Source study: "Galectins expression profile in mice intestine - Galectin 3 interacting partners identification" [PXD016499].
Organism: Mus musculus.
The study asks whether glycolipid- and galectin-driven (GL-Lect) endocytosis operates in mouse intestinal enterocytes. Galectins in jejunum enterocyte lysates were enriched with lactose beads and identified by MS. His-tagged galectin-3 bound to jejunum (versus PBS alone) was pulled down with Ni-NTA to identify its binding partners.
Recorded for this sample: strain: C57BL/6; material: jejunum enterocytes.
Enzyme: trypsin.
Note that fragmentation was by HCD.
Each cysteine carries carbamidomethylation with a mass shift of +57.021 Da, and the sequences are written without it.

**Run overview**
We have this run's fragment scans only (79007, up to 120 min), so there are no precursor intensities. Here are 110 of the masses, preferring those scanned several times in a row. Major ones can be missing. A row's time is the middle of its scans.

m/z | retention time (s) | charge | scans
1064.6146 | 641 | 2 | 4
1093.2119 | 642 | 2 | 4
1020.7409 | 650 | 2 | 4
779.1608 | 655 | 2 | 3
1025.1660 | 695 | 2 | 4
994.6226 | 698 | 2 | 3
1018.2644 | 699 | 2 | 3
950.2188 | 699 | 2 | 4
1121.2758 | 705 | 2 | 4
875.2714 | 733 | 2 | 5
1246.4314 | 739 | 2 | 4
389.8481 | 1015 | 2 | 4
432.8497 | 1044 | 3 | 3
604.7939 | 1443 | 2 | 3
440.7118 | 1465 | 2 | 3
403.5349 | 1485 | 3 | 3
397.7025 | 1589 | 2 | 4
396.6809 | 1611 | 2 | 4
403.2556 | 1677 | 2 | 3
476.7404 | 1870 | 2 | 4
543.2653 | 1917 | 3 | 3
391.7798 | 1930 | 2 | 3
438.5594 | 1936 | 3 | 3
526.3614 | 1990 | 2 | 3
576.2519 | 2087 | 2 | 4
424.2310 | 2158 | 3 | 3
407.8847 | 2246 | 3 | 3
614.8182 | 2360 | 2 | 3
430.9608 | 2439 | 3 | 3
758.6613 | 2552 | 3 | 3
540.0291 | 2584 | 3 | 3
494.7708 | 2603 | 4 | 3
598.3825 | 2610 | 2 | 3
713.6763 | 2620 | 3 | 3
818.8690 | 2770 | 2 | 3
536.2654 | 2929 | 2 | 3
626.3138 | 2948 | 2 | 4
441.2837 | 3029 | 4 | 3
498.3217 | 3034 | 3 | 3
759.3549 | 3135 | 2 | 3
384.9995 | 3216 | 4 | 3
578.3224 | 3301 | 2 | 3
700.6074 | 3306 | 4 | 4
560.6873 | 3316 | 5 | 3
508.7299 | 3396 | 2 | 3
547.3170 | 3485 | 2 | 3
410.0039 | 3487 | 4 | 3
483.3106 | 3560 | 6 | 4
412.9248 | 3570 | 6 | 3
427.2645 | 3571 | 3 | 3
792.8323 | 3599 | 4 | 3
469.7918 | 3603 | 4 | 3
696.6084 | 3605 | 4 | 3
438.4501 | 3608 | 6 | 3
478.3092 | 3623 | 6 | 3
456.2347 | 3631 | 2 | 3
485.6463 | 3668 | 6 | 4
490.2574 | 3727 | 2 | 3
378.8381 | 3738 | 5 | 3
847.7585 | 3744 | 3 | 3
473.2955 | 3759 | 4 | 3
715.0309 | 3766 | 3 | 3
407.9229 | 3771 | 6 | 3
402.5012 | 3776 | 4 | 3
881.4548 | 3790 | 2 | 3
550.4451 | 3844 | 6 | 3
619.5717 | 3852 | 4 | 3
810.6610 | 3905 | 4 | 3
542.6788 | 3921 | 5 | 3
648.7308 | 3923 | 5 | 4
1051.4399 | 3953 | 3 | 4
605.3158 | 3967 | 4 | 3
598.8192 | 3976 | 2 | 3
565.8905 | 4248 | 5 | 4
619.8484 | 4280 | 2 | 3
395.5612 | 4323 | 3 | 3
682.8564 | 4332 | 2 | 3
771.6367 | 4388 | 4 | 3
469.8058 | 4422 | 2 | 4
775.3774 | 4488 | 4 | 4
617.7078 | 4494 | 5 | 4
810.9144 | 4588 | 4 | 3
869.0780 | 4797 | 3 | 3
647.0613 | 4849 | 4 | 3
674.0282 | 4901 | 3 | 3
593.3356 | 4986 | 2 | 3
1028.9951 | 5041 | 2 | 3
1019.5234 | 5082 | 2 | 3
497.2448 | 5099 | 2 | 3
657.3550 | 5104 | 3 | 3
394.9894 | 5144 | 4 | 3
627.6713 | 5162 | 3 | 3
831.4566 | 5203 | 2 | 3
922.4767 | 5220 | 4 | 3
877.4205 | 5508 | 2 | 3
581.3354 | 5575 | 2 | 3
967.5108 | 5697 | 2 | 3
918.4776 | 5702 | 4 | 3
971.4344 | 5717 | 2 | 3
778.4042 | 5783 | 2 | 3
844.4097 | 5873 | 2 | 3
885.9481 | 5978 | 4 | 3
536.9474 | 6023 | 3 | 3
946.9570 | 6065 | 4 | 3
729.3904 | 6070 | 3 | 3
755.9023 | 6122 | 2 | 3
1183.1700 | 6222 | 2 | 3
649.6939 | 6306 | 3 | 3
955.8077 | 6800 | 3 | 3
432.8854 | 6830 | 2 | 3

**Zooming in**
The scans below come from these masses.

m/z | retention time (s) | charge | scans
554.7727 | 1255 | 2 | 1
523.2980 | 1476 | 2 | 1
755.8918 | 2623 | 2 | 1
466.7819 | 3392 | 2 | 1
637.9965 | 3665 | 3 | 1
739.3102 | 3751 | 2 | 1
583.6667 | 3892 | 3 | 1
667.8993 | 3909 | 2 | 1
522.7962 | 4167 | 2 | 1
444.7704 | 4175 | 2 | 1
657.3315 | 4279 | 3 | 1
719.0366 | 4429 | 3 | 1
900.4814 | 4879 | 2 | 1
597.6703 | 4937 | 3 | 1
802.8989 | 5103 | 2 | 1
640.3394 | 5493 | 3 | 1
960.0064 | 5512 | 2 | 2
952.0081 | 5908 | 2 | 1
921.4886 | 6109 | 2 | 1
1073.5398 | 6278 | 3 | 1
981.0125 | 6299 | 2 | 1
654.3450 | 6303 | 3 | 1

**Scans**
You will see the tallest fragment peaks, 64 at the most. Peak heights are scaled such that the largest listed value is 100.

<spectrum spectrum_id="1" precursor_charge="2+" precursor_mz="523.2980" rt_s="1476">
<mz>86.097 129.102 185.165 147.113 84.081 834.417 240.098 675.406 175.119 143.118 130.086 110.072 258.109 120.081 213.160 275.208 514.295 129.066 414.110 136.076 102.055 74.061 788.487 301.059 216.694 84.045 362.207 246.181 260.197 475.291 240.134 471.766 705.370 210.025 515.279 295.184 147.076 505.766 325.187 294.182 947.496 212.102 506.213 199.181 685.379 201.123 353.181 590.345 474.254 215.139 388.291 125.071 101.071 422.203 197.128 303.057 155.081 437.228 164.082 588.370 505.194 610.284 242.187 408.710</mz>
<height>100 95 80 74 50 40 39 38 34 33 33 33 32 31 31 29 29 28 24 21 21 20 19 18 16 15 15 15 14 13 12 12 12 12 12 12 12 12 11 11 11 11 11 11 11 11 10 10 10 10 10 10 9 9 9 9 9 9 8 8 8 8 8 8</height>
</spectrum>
Hits: {"EQISLAEKK": "very high"}
Matched peaks: 147.113 -> y(1); 275.208 -> y(2); 475.291 -> y(4); 588.370 -> y(5); 675.406 -> y(6); 788.487 -> y(7); 258.109 -> b(2); 129.102 -> y(1)-18; 130.086 -> y(1)-17; 240.098 -> b(2)-18; 353.181 -> b(3)-18; 102.055 -> a(1); 514.295 -> prec-18(2+); 84.045 -> immonium E-18; 84.081 -> immonium K-17; 86.097 -> immonium L/I; 101.071 -> immonium Q

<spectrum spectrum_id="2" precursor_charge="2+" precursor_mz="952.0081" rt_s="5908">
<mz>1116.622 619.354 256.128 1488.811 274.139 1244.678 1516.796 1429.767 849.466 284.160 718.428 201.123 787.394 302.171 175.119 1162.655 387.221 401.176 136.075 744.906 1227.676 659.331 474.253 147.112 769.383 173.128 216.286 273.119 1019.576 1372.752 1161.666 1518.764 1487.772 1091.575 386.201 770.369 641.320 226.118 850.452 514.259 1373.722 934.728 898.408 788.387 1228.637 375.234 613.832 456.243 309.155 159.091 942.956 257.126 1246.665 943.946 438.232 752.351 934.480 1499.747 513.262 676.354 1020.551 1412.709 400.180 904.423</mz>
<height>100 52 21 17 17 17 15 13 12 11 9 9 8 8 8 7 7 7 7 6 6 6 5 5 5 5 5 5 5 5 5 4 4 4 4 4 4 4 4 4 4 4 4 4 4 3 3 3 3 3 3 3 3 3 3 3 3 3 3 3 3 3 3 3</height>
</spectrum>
Hits: {"SSVLSGQQPGLMVPFSLR": "very high"}
Matched peaks: 175.119 -> y(1); 375.234 -> y(3); 619.354 -> y(5); 718.428 -> y(6); 849.466 -> y(7); 1019.576 -> y(9); 1116.622 -> y(10); 1244.678 -> y(11); 1372.752 -> y(12); 1429.767 -> y(13); 1516.796 -> y(14); 274.139 -> b(3); 387.221 -> b(4); 474.253 -> b(5); 659.331 -> b(7); 787.394 -> b(8); 613.832 -> y(11)-18(2+); 1499.747 -> y(14)-17; 256.128 -> b(3)-18; 456.243 -> b(5)-18; 513.262 -> b(6)-18; 641.320 -> b(7)-18; 769.383 -> b(8)-18; 770.369 -> b(8)-17; 173.128 -> LS-28 internal; 201.123 -> LS internal; 226.118 -> QP internal; 257.126 -> QQ internal; 273.119 -> SGQ internal; 386.201 -> LSGQ internal; 401.176 -> SGQQ internal

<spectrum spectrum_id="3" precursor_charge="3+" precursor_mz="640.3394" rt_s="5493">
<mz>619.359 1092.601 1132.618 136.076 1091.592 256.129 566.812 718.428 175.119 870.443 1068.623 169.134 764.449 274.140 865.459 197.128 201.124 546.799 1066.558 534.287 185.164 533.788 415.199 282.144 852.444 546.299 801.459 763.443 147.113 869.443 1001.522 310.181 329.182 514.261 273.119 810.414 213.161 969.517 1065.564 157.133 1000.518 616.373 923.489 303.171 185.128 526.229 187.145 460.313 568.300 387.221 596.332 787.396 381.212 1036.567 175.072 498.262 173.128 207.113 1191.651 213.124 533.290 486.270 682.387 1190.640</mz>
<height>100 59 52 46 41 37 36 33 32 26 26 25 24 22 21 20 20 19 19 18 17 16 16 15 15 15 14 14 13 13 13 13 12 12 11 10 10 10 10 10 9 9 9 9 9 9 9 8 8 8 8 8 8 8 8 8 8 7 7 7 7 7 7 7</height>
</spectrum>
Compared with scan 2, this peptide measures about 15.99 Da heavier. Shared peaks include that scan's b(3), b(4), b(8), y(1), y(5) and y(6). Moved by the same mass: scan 2's y(7) to 865.459, y(10) to 1132.618.
Hits: {"SSVLSGQQPGLM(ox)VPFSLR": "high"}
Matched peaks: 175.119 -> y(1); 619.359 -> y(5); 310.181 -> y(5)(2+); 718.428 -> y(6); 865.459 -> y(7); 1132.618 -> y(10); 566.812 -> y(10)(2+); 175.072 -> b(2); 274.140 -> b(3); 387.221 -> b(4); 787.396 -> b(8); 801.459 -> y(7)-64; 1068.623 -> y(10)-64; 256.129 -> b(3)-18; 273.119 -> SGQ internal; 415.199 -> PGLM(ox) internal

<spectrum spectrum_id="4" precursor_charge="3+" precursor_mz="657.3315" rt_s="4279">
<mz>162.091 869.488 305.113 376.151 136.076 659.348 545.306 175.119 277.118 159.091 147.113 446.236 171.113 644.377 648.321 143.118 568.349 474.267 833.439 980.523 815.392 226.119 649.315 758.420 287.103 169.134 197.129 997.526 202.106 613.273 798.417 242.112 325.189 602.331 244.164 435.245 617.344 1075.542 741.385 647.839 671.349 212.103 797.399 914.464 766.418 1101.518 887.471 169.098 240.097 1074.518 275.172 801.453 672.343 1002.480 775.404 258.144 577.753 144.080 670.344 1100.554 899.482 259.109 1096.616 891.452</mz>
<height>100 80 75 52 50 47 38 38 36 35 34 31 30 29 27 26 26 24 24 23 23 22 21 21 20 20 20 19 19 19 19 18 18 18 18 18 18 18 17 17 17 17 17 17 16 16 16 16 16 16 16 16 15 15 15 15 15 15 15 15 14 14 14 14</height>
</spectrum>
Hits: {"(ac)-FDALTM(ox)HVQPQVAAQQK": "moderate"}
Matched peaks: 147.113 -> y(1); 275.172 -> y(2); 474.267 -> y(4); 545.306 -> y(5); 644.377 -> y(6); 869.488 -> y(8); 435.245 -> y(8)(2+); 997.526 -> y(9); 1096.616 -> y(10); 617.344 -> y(11)(2+); 741.385 -> y(13)(2+); 833.439 -> y(15)(2+); 305.113 -> b(2); 376.151 -> b(3); 1101.518 -> b(9); 258.144 -> y(2)-17; 980.523 -> y(9)-17; 287.103 -> b(2)-18; 162.091 -> a(1); 277.118 -> a(2); 143.118 -> VA-28 internal; 171.113 -> VA internal; 226.119 -> QP internal; 325.189 -> VQP internal

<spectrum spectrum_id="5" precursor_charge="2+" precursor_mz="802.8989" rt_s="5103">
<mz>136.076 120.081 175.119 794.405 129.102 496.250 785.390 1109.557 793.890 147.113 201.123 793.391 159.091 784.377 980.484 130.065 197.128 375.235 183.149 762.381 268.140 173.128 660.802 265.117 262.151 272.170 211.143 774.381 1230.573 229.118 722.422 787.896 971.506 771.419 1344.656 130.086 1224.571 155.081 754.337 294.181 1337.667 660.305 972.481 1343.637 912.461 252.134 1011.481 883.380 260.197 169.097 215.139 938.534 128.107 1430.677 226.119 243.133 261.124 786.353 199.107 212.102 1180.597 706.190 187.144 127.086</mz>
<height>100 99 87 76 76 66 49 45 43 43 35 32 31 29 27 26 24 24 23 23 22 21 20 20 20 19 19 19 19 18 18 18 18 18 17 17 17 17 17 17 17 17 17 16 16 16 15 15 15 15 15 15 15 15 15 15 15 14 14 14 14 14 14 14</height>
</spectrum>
Hits: {"(pyro)-QRLDEEESFLLSR": "very high"}
Matched peaks: 175.119 -> y(1); 262.151 -> y(2); 375.235 -> y(3); 722.422 -> y(6); 1109.557 -> y(9); 1224.571 -> y(10); 1337.667 -> y(11); 268.140 -> b(2); 496.250 -> b(4); 754.337 -> b(6); 883.380 -> b(7); 1230.573 -> b(10); 1343.637 -> b(11); 1430.677 -> b(12); 793.890 -> prec-18(2+); 120.081 -> immonium F

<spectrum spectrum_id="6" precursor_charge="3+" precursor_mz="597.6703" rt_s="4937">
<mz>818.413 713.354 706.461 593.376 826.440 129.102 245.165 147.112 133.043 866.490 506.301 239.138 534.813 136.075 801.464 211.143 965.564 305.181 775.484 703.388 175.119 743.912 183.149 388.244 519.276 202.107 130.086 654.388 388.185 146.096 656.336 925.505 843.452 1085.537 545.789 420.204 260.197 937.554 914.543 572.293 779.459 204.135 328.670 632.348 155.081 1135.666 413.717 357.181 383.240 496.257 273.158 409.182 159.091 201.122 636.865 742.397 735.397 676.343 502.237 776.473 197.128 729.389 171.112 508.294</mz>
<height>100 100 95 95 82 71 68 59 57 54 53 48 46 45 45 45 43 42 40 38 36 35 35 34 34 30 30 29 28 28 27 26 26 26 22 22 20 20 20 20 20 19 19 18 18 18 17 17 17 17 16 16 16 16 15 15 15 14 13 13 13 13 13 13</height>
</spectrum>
Hits: {"(ac)-LRAPIICVLGHVDTGK": "moderate"}
Matched peaks: 147.112 -> y(1); 204.135 -> y(2); 305.181 -> y(3); 420.204 -> y(4); 519.276 -> y(5); 656.336 -> y(6); 328.670 -> y(6)(2+); 713.354 -> y(7); 357.181 -> y(7)(2+); 826.440 -> y(8); 925.505 -> y(9); 1085.537 -> y(10); 383.240 -> b(3); 593.376 -> b(5); 706.461 -> b(6); 866.490 -> b(7); 965.564 -> b(8); 1135.666 -> b(10); 636.865 -> b(11)(2+); 743.912 -> b(13)(2+); 129.102 -> y(1)-18; 130.086 -> y(1)-17; 735.397 -> b(13)-17(2+); 171.112 -> LG internal; 183.149 -> PI-28 internal; 211.143 -> PI internal; 409.182 -> GHVD internal; 133.043 -> immonium C(cam)

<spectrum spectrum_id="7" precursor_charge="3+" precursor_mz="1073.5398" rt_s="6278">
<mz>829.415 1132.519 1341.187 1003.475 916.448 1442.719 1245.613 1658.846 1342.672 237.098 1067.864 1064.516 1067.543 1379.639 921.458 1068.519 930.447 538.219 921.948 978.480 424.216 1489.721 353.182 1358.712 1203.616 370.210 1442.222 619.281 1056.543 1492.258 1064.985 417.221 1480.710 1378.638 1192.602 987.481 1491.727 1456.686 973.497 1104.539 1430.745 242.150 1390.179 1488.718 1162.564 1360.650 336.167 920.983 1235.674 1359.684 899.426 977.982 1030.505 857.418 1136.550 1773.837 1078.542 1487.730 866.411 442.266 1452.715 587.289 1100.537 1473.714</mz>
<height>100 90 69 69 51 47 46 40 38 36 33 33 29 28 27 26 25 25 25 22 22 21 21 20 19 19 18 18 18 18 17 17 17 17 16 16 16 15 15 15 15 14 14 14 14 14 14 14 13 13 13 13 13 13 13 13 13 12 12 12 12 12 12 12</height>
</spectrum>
Hits: {"QLQAYEVEYHVLQEELIESSPLSDNQR with an M+1 precursor": "high"}
Matched peaks: 417.221 -> y(3); 619.281 -> y(5); 829.415 -> y(7); 916.448 -> y(8); 1003.475 -> y(9); 1132.519 -> y(10); 1245.613 -> y(11); 1358.712 -> y(12); 1487.730 -> y(13); 1488.718 -> y(25)(2+); 1030.505 -> y(26)(3+); 242.150 -> b(2); 370.210 -> b(3); 1360.650 -> b(11); 930.447 -> b(15)(2+); 899.426 -> y(8)-17; 353.182 -> b(3)-17; 424.216 -> b(4)-17; 587.289 -> b(5)-17; 857.418 -> b(14)-17(2+); 977.982 -> b(16)-18(2+); 978.480 -> b(16)-17(2+)

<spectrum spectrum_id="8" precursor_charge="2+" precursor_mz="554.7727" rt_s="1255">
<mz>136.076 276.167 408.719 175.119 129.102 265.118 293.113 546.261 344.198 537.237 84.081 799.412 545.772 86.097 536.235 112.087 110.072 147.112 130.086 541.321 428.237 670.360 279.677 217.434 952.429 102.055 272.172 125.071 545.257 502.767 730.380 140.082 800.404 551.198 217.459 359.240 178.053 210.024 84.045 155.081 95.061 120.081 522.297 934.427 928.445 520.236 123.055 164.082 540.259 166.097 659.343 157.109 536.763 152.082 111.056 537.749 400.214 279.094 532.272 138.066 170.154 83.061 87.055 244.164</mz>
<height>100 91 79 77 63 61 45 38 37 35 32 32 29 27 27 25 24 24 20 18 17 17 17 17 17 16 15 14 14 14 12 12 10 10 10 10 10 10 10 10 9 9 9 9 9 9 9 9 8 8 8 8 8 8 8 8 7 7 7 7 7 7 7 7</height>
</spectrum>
Hits: {"YEEEINRR": "high"}
Matched peaks: 175.119 -> y(1); 279.677 -> y(4)(2+); 344.198 -> y(5)(2+); 408.719 -> y(6)(2+); 293.113 -> b(2); 551.198 -> b(4); 934.427 -> b(7); 157.109 -> y(1)-18; 428.237 -> y(3)-17; 541.321 -> y(4)-17; 670.360 -> y(5)-17; 799.412 -> y(6)-17; 928.445 -> y(7)-17; 265.118 -> a(2); 545.772 -> prec-18(2+); 546.261 -> prec-17(2+); 84.045 -> immonium E-18; 86.097 -> immonium L/I; 87.055 -> immonium N; 102.055 -> immonium E; 112.087 -> immonium R-17; 136.076 -> immonium Y

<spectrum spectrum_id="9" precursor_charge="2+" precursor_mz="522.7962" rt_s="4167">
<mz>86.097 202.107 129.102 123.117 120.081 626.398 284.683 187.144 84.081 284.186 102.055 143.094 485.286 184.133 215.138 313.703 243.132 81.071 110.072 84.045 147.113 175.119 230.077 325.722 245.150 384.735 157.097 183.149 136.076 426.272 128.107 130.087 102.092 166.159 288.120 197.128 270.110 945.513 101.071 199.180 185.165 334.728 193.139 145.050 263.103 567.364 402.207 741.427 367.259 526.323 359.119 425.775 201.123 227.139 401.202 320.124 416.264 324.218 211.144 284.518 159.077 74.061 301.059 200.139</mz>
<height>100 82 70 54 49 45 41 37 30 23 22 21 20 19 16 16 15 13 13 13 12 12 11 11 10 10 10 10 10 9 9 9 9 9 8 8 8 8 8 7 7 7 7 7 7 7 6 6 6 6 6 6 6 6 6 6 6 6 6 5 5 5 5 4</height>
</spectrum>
Hits: {"VGFDPILQR": "very high"}
Matched peaks: 175.119 -> y(1); 416.264 -> y(3); 626.398 -> y(5); 313.703 -> y(5)(2+); 741.427 -> y(6); 945.513 -> y(8); 157.097 -> b(2); 129.102 -> a(2); 320.124 -> GFD internal; 84.045 -> immonium Q-17; 86.097 -> immonium L/I; 101.071 -> immonium Q; 120.081 -> immonium F

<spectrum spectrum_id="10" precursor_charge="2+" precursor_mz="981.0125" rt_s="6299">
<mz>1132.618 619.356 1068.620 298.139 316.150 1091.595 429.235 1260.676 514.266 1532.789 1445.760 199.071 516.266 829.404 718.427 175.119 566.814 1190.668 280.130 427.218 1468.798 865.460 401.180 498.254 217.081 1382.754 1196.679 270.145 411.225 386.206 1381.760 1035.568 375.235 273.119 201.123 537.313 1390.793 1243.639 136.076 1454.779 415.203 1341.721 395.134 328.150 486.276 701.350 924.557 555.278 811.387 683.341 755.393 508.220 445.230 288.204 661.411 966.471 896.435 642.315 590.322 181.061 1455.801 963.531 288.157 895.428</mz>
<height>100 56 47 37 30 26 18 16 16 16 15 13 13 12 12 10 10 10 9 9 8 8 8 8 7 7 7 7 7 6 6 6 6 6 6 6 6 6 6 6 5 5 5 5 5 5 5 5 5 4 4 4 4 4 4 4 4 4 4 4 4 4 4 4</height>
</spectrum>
Against scan 3, the neutral mass is about 42.01 Da heavier. Shared peaks include that scan's y(1), y(5), y(6), y(7), y(10) and y(10)(2+). Moved by the same mass: that scan's b(2) to 217.081, b(3) to 316.150, b(4) to 429.235, b(8) to 829.404.
Hits: {"(ac)-SSVLSGQQPGLM(ox)VPFSLR": "moderate"}
Matched peaks: 175.119 -> y(1); 288.204 -> y(2); 375.235 -> y(3); 619.356 -> y(5); 718.427 -> y(6); 865.460 -> y(7); 1035.568 -> y(9); 1132.618 -> y(10); 566.814 -> y(10)(2+); 1260.676 -> y(11); 1445.760 -> y(13); 1532.789 -> y(14); 217.081 -> b(2); 316.150 -> b(3); 429.235 -> b(4); 516.266 -> b(5); 701.350 -> b(7); 829.404 -> b(8); 1068.620 -> y(10)-64; 1196.679 -> y(11)-64; 1381.760 -> y(13)-64; 1468.798 -> y(14)-64; 199.071 -> b(2)-18; 298.139 -> b(3)-18; 411.225 -> b(4)-18; 498.254 -> b(5)-18; 555.278 -> b(6)-18; 683.341 -> b(7)-18; 811.387 -> b(8)-18; 288.157 -> a(3); 201.123 -> LS internal; 273.119 -> SGQ internal; 386.206 -> LSGQ internal; 401.180 -> SGQQ internal; 415.203 -> PGLM(ox) internal; 514.266 -> PGLM(ox)V internal; 1382.754 -> y(13)-64 isotope

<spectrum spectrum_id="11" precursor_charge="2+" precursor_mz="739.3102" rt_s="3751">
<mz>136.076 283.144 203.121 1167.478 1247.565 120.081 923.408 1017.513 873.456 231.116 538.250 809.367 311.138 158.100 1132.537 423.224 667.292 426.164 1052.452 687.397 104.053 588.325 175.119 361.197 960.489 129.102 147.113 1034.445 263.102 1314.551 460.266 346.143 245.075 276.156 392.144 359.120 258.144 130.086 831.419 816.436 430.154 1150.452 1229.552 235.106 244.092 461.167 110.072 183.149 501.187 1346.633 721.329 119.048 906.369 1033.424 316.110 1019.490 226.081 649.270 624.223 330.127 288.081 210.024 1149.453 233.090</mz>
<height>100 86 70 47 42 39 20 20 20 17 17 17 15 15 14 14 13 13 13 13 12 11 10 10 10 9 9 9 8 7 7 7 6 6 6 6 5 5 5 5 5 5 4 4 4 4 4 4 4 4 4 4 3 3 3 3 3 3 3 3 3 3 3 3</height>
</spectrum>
Hits: {"YFDENAAEDFEK": "very high"}
Matched peaks: 147.113 -> y(1); 276.156 -> y(2); 423.224 -> y(3); 538.250 -> y(4); 667.292 -> y(5); 809.367 -> y(7); 923.408 -> y(8); 1052.452 -> y(9); 1167.478 -> y(10); 1314.551 -> y(11); 311.138 -> b(2); 426.164 -> b(3); 129.102 -> y(1)-18; 130.086 -> y(1)-17; 258.144 -> y(2)-18; 1034.445 -> y(9)-18; 1150.452 -> y(10)-17; 283.144 -> a(2); 226.081 -> EN-18 internal; 235.106 -> FD-28 internal; 244.092 -> EN internal; 245.075 -> DE internal; 263.102 -> FD internal; 359.120 -> DEN internal; 392.144 -> FDE internal; 430.154 -> DENA internal; 120.081 -> immonium F; 136.076 -> immonium Y
Probable co-eluting peptide: MVDDGSGEVQVWR (2+), giving 175.119 -> y(1); 231.116 -> b(2); 346.143 -> b(3); 361.197 -> y(2); 460.266 -> y(3); 461.167 -> b(4); 588.325 -> y(4); 687.397 -> y(5); 816.436 -> y(6); 873.456 -> y(7); 960.489 -> y(8); 1017.513 -> y(9); 1132.537 -> y(10); 1247.565 -> y(11); 1346.633 -> y(12)

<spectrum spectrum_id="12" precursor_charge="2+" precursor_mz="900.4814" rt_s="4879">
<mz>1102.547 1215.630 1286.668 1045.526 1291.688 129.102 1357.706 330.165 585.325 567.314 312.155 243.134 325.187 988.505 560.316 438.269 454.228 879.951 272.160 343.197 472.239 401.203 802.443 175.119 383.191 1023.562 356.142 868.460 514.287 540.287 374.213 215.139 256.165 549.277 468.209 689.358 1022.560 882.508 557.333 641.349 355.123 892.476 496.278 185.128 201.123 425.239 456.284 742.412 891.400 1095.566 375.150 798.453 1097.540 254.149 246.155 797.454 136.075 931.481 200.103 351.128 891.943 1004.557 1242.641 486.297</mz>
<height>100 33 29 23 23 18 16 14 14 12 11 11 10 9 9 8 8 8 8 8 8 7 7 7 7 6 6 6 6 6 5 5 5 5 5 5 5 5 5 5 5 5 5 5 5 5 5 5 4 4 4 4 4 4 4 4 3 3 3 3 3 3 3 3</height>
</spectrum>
Hits: {"LESLAAIGGGELESVQAR": "very high"}
Matched peaks: 175.119 -> y(1); 246.155 -> y(2); 374.213 -> y(3); 560.316 -> y(5); 689.358 -> y(6); 802.443 -> y(7); 931.481 -> y(8); 988.505 -> y(9); 1045.526 -> y(10); 1102.547 -> y(11); 1215.630 -> y(12); 1286.668 -> y(13); 1357.706 -> y(14); 243.134 -> b(2); 330.165 -> b(3); 514.287 -> b(5); 585.325 -> b(6); 312.155 -> b(3)-18; 425.239 -> b(4)-18; 496.278 -> b(5)-18; 567.314 -> b(6)-18; 215.139 -> a(2); 185.128 -> LA internal; 200.103 -> QA internal; 201.123 -> SL internal; 254.149 -> SLA-18 internal; 256.165 -> LAA internal; 272.160 -> SLA internal; 343.197 -> SLAA internal; 401.203 -> ESLA internal

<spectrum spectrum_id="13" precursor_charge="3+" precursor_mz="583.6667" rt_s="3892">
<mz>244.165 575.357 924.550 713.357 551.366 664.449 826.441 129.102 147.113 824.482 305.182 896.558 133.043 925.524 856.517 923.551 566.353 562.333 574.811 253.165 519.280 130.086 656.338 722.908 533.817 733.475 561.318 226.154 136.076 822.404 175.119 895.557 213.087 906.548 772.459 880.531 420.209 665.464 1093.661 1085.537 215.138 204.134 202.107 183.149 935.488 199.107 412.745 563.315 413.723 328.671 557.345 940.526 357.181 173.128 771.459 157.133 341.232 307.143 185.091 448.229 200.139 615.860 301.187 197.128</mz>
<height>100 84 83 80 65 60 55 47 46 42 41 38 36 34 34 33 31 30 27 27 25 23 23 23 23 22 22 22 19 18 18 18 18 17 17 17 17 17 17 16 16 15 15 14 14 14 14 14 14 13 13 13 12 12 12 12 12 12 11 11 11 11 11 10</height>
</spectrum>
Hits: {"LRAPIICVLGHVDTGK": "very high"}
Matched peaks: 147.113 -> y(1); 204.134 -> y(2); 305.182 -> y(3); 420.209 -> y(4); 519.280 -> y(5); 656.338 -> y(6); 328.671 -> y(6)(2+); 713.357 -> y(7); 357.181 -> y(7)(2+); 826.441 -> y(8); 413.723 -> y(8)(2+); 1085.537 -> y(10); 341.232 -> b(3); 551.366 -> b(5); 664.449 -> b(6); 824.482 -> b(7); 412.745 -> b(7)(2+); 923.551 -> b(8); 1093.661 -> b(10); 615.860 -> b(11)(2+); 722.908 -> b(13)(2+); 129.102 -> y(1)-18; 130.086 -> y(1)-17; 253.165 -> b(2)-17; 895.557 -> a(8); 133.043 -> immonium C(cam)

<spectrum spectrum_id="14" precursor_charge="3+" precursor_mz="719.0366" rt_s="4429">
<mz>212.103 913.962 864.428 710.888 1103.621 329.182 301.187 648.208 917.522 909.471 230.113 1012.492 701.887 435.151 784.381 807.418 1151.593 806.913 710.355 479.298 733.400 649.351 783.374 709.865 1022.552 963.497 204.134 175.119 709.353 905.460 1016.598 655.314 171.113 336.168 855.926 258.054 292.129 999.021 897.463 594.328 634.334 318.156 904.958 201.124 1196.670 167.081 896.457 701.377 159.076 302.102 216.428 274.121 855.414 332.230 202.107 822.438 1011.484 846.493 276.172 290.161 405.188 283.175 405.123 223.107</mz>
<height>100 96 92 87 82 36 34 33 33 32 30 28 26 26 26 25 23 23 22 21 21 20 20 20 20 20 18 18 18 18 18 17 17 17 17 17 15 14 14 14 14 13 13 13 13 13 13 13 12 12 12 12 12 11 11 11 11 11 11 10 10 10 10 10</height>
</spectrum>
Hits: {"GTAVVN(deam)GEFKELSLDDFKGK": "very high"}
Matched peaks: 204.134 -> y(2); 332.230 -> y(3); 479.298 -> y(4); 594.328 -> y(5); 709.353 -> y(6); 822.438 -> y(7); 909.471 -> y(8); 1022.552 -> y(9); 1151.593 -> y(10); 806.913 -> y(14)(2+); 864.428 -> y(15)(2+); 913.962 -> y(16)(2+); 963.497 -> y(17)(2+); 999.021 -> y(18)(2+); 159.076 -> b(2); 230.113 -> b(3); 329.182 -> b(4); 904.958 -> y(16)-18(2+); 212.103 -> b(3)-18; 301.187 -> a(4); 171.113 -> AV internal; 201.124 -> LS internal; 276.172 -> FK internal; 807.418 -> y(14)(2+) isotope; 905.460 -> y(16)-18(2+) isotope

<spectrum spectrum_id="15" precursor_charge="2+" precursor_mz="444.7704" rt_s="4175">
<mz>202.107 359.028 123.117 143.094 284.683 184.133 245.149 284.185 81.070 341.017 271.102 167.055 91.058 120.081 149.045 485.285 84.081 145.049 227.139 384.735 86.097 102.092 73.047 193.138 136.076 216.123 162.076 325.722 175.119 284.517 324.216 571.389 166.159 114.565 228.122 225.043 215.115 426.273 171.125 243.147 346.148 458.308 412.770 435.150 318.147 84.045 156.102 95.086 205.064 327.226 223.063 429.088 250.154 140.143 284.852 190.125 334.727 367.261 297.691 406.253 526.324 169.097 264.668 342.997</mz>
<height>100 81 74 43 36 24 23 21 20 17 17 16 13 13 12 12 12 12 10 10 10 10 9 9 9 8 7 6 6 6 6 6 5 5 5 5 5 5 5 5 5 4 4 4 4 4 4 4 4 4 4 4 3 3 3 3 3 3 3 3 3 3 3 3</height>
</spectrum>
Hits: {"M(ox)GLLAVLR": "high"}
Matched peaks: 175.119 -> y(1); 458.308 -> y(4); 571.389 -> y(5); 205.064 -> b(2); 318.147 -> b(3); 412.770 -> prec-64(2+); 86.097 -> immonium L/I

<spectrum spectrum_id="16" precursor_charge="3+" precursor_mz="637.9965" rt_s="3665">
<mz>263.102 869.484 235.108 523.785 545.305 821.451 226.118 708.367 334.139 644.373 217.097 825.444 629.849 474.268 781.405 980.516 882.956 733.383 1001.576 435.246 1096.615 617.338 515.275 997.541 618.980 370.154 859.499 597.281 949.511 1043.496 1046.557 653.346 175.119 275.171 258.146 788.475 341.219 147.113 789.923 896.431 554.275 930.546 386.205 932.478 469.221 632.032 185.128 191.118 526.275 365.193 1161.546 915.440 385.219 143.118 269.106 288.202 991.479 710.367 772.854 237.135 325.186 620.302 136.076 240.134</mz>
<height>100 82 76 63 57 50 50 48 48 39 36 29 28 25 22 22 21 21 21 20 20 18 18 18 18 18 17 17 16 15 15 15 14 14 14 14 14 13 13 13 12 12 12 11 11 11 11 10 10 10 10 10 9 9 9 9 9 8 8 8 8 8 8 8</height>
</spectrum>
Hits: {"FDALTMHVQPQVAAQQK": "very high"}
Matched peaks: 147.113 -> y(1); 275.171 -> y(2); 474.268 -> y(4); 545.305 -> y(5); 644.373 -> y(6); 869.484 -> y(8); 435.246 -> y(8)(2+); 997.541 -> y(9); 1096.615 -> y(10); 617.338 -> y(11)(2+); 733.383 -> y(13)(2+); 789.923 -> y(14)(2+); 825.444 -> y(15)(2+); 882.956 -> y(16)(2+); 263.102 -> b(2); 334.139 -> b(3); 915.440 -> b(8); 1043.496 -> b(9); 258.146 -> y(2)-17; 385.219 -> y(3)-18; 386.205 -> y(3)-17; 980.516 -> y(9)-17; 781.405 -> y(14)-17(2+); 235.108 -> a(2); 185.128 -> AL internal; 226.118 -> QP internal; 237.135 -> HV internal; 269.106 -> MH internal; 325.186 -> VQP internal; 365.193 -> HVQ internal; 370.154 -> TMH internal; 469.221 -> TMHV internal
Probable co-eluting peptide: DDPQLYQEIR (2+), giving 175.119 -> y(1); 288.202 -> y(2); 708.367 -> y(5); 821.451 -> y(6); 949.511 -> y(7); 1046.557 -> y(8)

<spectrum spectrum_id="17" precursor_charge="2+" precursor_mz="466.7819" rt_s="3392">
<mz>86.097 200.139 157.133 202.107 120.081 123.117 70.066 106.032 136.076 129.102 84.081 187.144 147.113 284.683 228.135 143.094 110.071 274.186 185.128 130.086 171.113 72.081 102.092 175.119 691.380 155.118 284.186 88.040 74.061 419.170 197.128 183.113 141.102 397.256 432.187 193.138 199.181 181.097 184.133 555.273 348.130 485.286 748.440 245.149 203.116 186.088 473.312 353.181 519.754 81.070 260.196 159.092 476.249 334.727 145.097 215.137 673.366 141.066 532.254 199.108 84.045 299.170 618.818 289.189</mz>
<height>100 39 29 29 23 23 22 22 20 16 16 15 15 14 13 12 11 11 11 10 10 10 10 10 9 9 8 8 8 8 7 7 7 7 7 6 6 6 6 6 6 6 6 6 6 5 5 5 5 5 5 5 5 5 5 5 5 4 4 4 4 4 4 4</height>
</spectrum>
Hits: {"AIFQAIAAK": "high"}
Matched peaks: 147.113 -> y(1); 289.189 -> y(3); 473.312 -> y(5); 748.440 -> y(7); 185.128 -> b(2); 129.102 -> y(1)-18; 130.086 -> y(1)-17; 200.139 -> y(2)-18; 157.133 -> a(2); 84.045 -> immonium Q-17; 84.081 -> immonium K-17; 86.097 -> immonium L/I; 120.081 -> immonium F

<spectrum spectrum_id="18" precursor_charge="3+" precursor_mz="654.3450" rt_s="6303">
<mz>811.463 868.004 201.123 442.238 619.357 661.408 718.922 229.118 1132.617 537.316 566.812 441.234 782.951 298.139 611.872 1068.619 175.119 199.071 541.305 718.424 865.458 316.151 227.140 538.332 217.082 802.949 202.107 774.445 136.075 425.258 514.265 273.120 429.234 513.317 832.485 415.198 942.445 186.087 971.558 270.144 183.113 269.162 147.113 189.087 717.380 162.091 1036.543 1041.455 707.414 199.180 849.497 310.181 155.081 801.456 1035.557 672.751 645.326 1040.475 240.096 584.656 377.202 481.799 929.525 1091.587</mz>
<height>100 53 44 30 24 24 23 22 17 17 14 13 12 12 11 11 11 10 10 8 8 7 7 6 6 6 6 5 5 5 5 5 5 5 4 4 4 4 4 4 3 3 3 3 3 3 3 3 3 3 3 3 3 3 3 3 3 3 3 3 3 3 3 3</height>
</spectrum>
Against scan 3, this peptide measures about 42.02 Da heavier. Recurring here: that scan's y(1), y(5), y(5)(2+), y(6), y(7), y(10) and y(10)(2+). Moved by the same mass: that scan's b(2) to 217.082, b(3) to 316.151, b(4) to 429.234.
Hits: {"(ac)-SSVLSGQQPGLM(ox)VPFSLR": "high"}
Matched peaks: 175.119 -> y(1); 619.357 -> y(5); 310.181 -> y(5)(2+); 718.424 -> y(6); 865.458 -> y(7); 1035.557 -> y(9); 1132.617 -> y(10); 566.812 -> y(10)(2+); 217.082 -> b(2); 316.151 -> b(3); 429.234 -> b(4); 801.456 -> y(7)-64; 1068.619 -> y(10)-64; 199.071 -> b(2)-18; 298.139 -> b(3)-18; 189.087 -> a(2); 273.120 -> SGQ internal; 415.198 -> PGLM(ox) internal

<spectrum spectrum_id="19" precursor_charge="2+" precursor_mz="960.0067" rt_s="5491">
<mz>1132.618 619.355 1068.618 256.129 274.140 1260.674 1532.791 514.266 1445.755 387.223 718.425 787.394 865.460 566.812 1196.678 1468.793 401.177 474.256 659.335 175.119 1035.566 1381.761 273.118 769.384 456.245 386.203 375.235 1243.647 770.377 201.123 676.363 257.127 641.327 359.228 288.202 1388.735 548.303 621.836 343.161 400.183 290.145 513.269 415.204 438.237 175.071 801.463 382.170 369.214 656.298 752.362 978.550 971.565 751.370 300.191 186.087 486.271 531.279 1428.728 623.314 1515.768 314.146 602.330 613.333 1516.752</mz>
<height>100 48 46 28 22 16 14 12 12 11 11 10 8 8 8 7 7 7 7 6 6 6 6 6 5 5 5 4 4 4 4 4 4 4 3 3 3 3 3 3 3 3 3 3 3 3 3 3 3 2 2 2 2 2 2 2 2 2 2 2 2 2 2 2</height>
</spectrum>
The same neutral mass as scan 3, in a different charge state and at about the same time. Shared peaks include that scan's b(4), b(8), y(1), y(5), y(6), y(7), y(10) and y(10)(2+).
Hits: {"SSVLSGQQPGLM(ox)VPFSLR": "very high"}
Matched peaks: 175.119 -> y(1); 288.202 -> y(2); 375.235 -> y(3); 619.355 -> y(5); 718.425 -> y(6); 865.460 -> y(7); 978.550 -> y(8); 1035.566 -> y(9); 1132.618 -> y(10); 566.812 -> y(10)(2+); 1260.674 -> y(11); 1388.735 -> y(12); 1445.755 -> y(13); 1532.791 -> y(14); 175.071 -> b(2); 274.140 -> b(3); 387.223 -> b(4); 474.256 -> b(5); 531.279 -> b(6); 659.335 -> b(7); 787.394 -> b(8); 602.330 -> y(5)-17; 801.463 -> y(7)-64; 971.565 -> y(9)-64; 1068.618 -> y(10)-64; 1196.678 -> y(11)-64; 1243.647 -> y(11)-17; 621.836 -> y(11)-18(2+); 1381.761 -> y(13)-64; 1428.728 -> y(13)-17; 1468.793 -> y(14)-64; 1515.768 -> y(14)-17; 256.129 -> b(3)-18; 369.214 -> b(4)-18; 456.245 -> b(5)-18; 513.269 -> b(6)-18; 641.327 -> b(7)-18; 769.384 -> b(8)-18; 359.228 -> a(4); 186.087 -> GQ internal; 201.123 -> LS internal; 273.118 -> SGQ internal; 300.191 -> SVL internal; 314.146 -> GQQ internal; 386.203 -> LSGQ internal; 401.177 -> SGQQ internal; 415.204 -> PGLM(ox) internal; 514.266 -> PGLM(ox)V internal

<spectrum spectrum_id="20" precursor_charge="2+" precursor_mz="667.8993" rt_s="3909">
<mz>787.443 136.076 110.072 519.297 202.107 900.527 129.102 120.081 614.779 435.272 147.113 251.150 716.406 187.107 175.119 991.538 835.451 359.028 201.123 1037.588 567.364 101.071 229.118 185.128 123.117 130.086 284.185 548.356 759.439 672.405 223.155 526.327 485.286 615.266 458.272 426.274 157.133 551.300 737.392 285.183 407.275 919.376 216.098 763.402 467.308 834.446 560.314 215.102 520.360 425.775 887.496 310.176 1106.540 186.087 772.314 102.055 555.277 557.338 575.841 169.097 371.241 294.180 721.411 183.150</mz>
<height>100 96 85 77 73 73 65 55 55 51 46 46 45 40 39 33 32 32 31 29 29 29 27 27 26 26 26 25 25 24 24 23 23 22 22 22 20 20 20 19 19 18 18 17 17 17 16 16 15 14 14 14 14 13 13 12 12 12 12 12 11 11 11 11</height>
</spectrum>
Hits: {"ALIHLAGVSLGQR": "very high"}
Matched peaks: 175.119 -> y(1); 560.314 -> y(5); 716.406 -> y(7); 787.443 -> y(8); 900.527 -> y(9); 1037.588 -> y(10); 519.297 -> y(10)(2+); 575.841 -> y(11)(2+); 185.128 -> b(2); 435.272 -> b(4); 548.356 -> b(5); 157.133 -> a(2); 407.275 -> a(4); 520.360 -> a(5); 101.071 -> immonium Q; 110.072 -> immonium H

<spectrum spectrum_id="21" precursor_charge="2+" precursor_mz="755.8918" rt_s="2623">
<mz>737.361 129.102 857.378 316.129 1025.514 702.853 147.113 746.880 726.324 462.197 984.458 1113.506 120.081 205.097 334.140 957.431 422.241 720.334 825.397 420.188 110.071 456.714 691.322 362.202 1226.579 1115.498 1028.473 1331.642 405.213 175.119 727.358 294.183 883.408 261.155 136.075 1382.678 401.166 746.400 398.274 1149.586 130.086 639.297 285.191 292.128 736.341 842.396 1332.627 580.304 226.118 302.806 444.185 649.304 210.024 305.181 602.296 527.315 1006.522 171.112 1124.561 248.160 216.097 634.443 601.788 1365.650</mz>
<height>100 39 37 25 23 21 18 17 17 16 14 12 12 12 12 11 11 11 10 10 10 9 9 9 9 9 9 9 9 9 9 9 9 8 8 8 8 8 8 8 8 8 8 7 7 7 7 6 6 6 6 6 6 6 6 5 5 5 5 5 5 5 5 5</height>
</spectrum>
Hits: {"KGVLETFSGTETNK": "very high"}
Matched peaks: 147.113 -> y(1); 261.155 -> y(2); 362.202 -> y(3); 649.304 -> y(6); 736.341 -> y(7); 883.408 -> y(8); 984.458 -> y(9); 1113.506 -> y(10); 1226.579 -> y(11); 1382.678 -> y(13); 285.191 -> b(3); 398.274 -> b(4); 527.315 -> b(5); 1149.586 -> b(11); 129.102 -> y(1)-18; 130.086 -> y(1)-17; 1365.650 -> y(13)-17; 746.880 -> prec-18(2+); 292.128 -> FSG internal; 120.081 -> immonium F

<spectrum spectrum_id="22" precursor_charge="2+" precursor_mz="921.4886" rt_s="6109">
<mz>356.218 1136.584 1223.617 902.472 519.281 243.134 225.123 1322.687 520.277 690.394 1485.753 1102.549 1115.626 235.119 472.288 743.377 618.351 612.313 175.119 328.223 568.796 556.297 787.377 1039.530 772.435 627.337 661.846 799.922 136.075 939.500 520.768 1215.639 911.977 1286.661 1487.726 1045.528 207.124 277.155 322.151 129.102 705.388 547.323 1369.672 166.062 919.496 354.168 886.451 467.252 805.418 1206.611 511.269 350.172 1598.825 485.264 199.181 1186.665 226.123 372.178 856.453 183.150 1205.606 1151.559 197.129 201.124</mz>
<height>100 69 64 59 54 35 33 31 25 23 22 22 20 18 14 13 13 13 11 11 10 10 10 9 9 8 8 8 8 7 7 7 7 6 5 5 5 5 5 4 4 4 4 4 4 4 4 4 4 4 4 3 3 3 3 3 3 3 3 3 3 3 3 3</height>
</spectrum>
Hits: unidentified

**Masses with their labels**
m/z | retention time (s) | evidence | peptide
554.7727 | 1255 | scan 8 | YEEEINRR
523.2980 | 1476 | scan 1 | EQISLAEKK
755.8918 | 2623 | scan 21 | KGVLETFSGTETNK
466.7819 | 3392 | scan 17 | AIFQAIAAK
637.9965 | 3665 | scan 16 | FDALTMHVQPQVAAQQK
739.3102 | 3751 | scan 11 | YFDENAAEDFEK
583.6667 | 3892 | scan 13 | LRAPIICVLGHVDTGK
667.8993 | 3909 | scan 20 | ALIHLAGVSLGQR
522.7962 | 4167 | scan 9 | VGFDPILQR
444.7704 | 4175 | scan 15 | M(ox)GLLAVLR
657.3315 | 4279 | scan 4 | (ac)-FDALTM(ox)HVQPQVAAQQK (uncertain)
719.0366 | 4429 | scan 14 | GTAVVN(deam)GEFKELSLDDFKGK
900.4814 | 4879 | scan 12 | LESLAAIGGGELESVQAR
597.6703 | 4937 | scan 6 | (ac)-LRAPIICVLGHVDTGK (uncertain)
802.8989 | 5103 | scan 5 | (pyro)-QRLDEEESFLLSR
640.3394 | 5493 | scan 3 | SSVLSGQQPGLM(ox)VPFSLR
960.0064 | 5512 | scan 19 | SSVLSGQQPGLM(ox)VPFSLR
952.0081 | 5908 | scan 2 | SSVLSGQQPGLMVPFSLR
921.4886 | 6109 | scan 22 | unlabelled
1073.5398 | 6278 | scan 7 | QLQAYEVEYHVLQEELIESSPLSDNQR with an M+1 precursor
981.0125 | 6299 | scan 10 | (ac)-SSVLSGQQPGLM(ox)VPFSLR (uncertain)
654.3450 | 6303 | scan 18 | (ac)-SSVLSGQQPGLM(ox)VPFSLR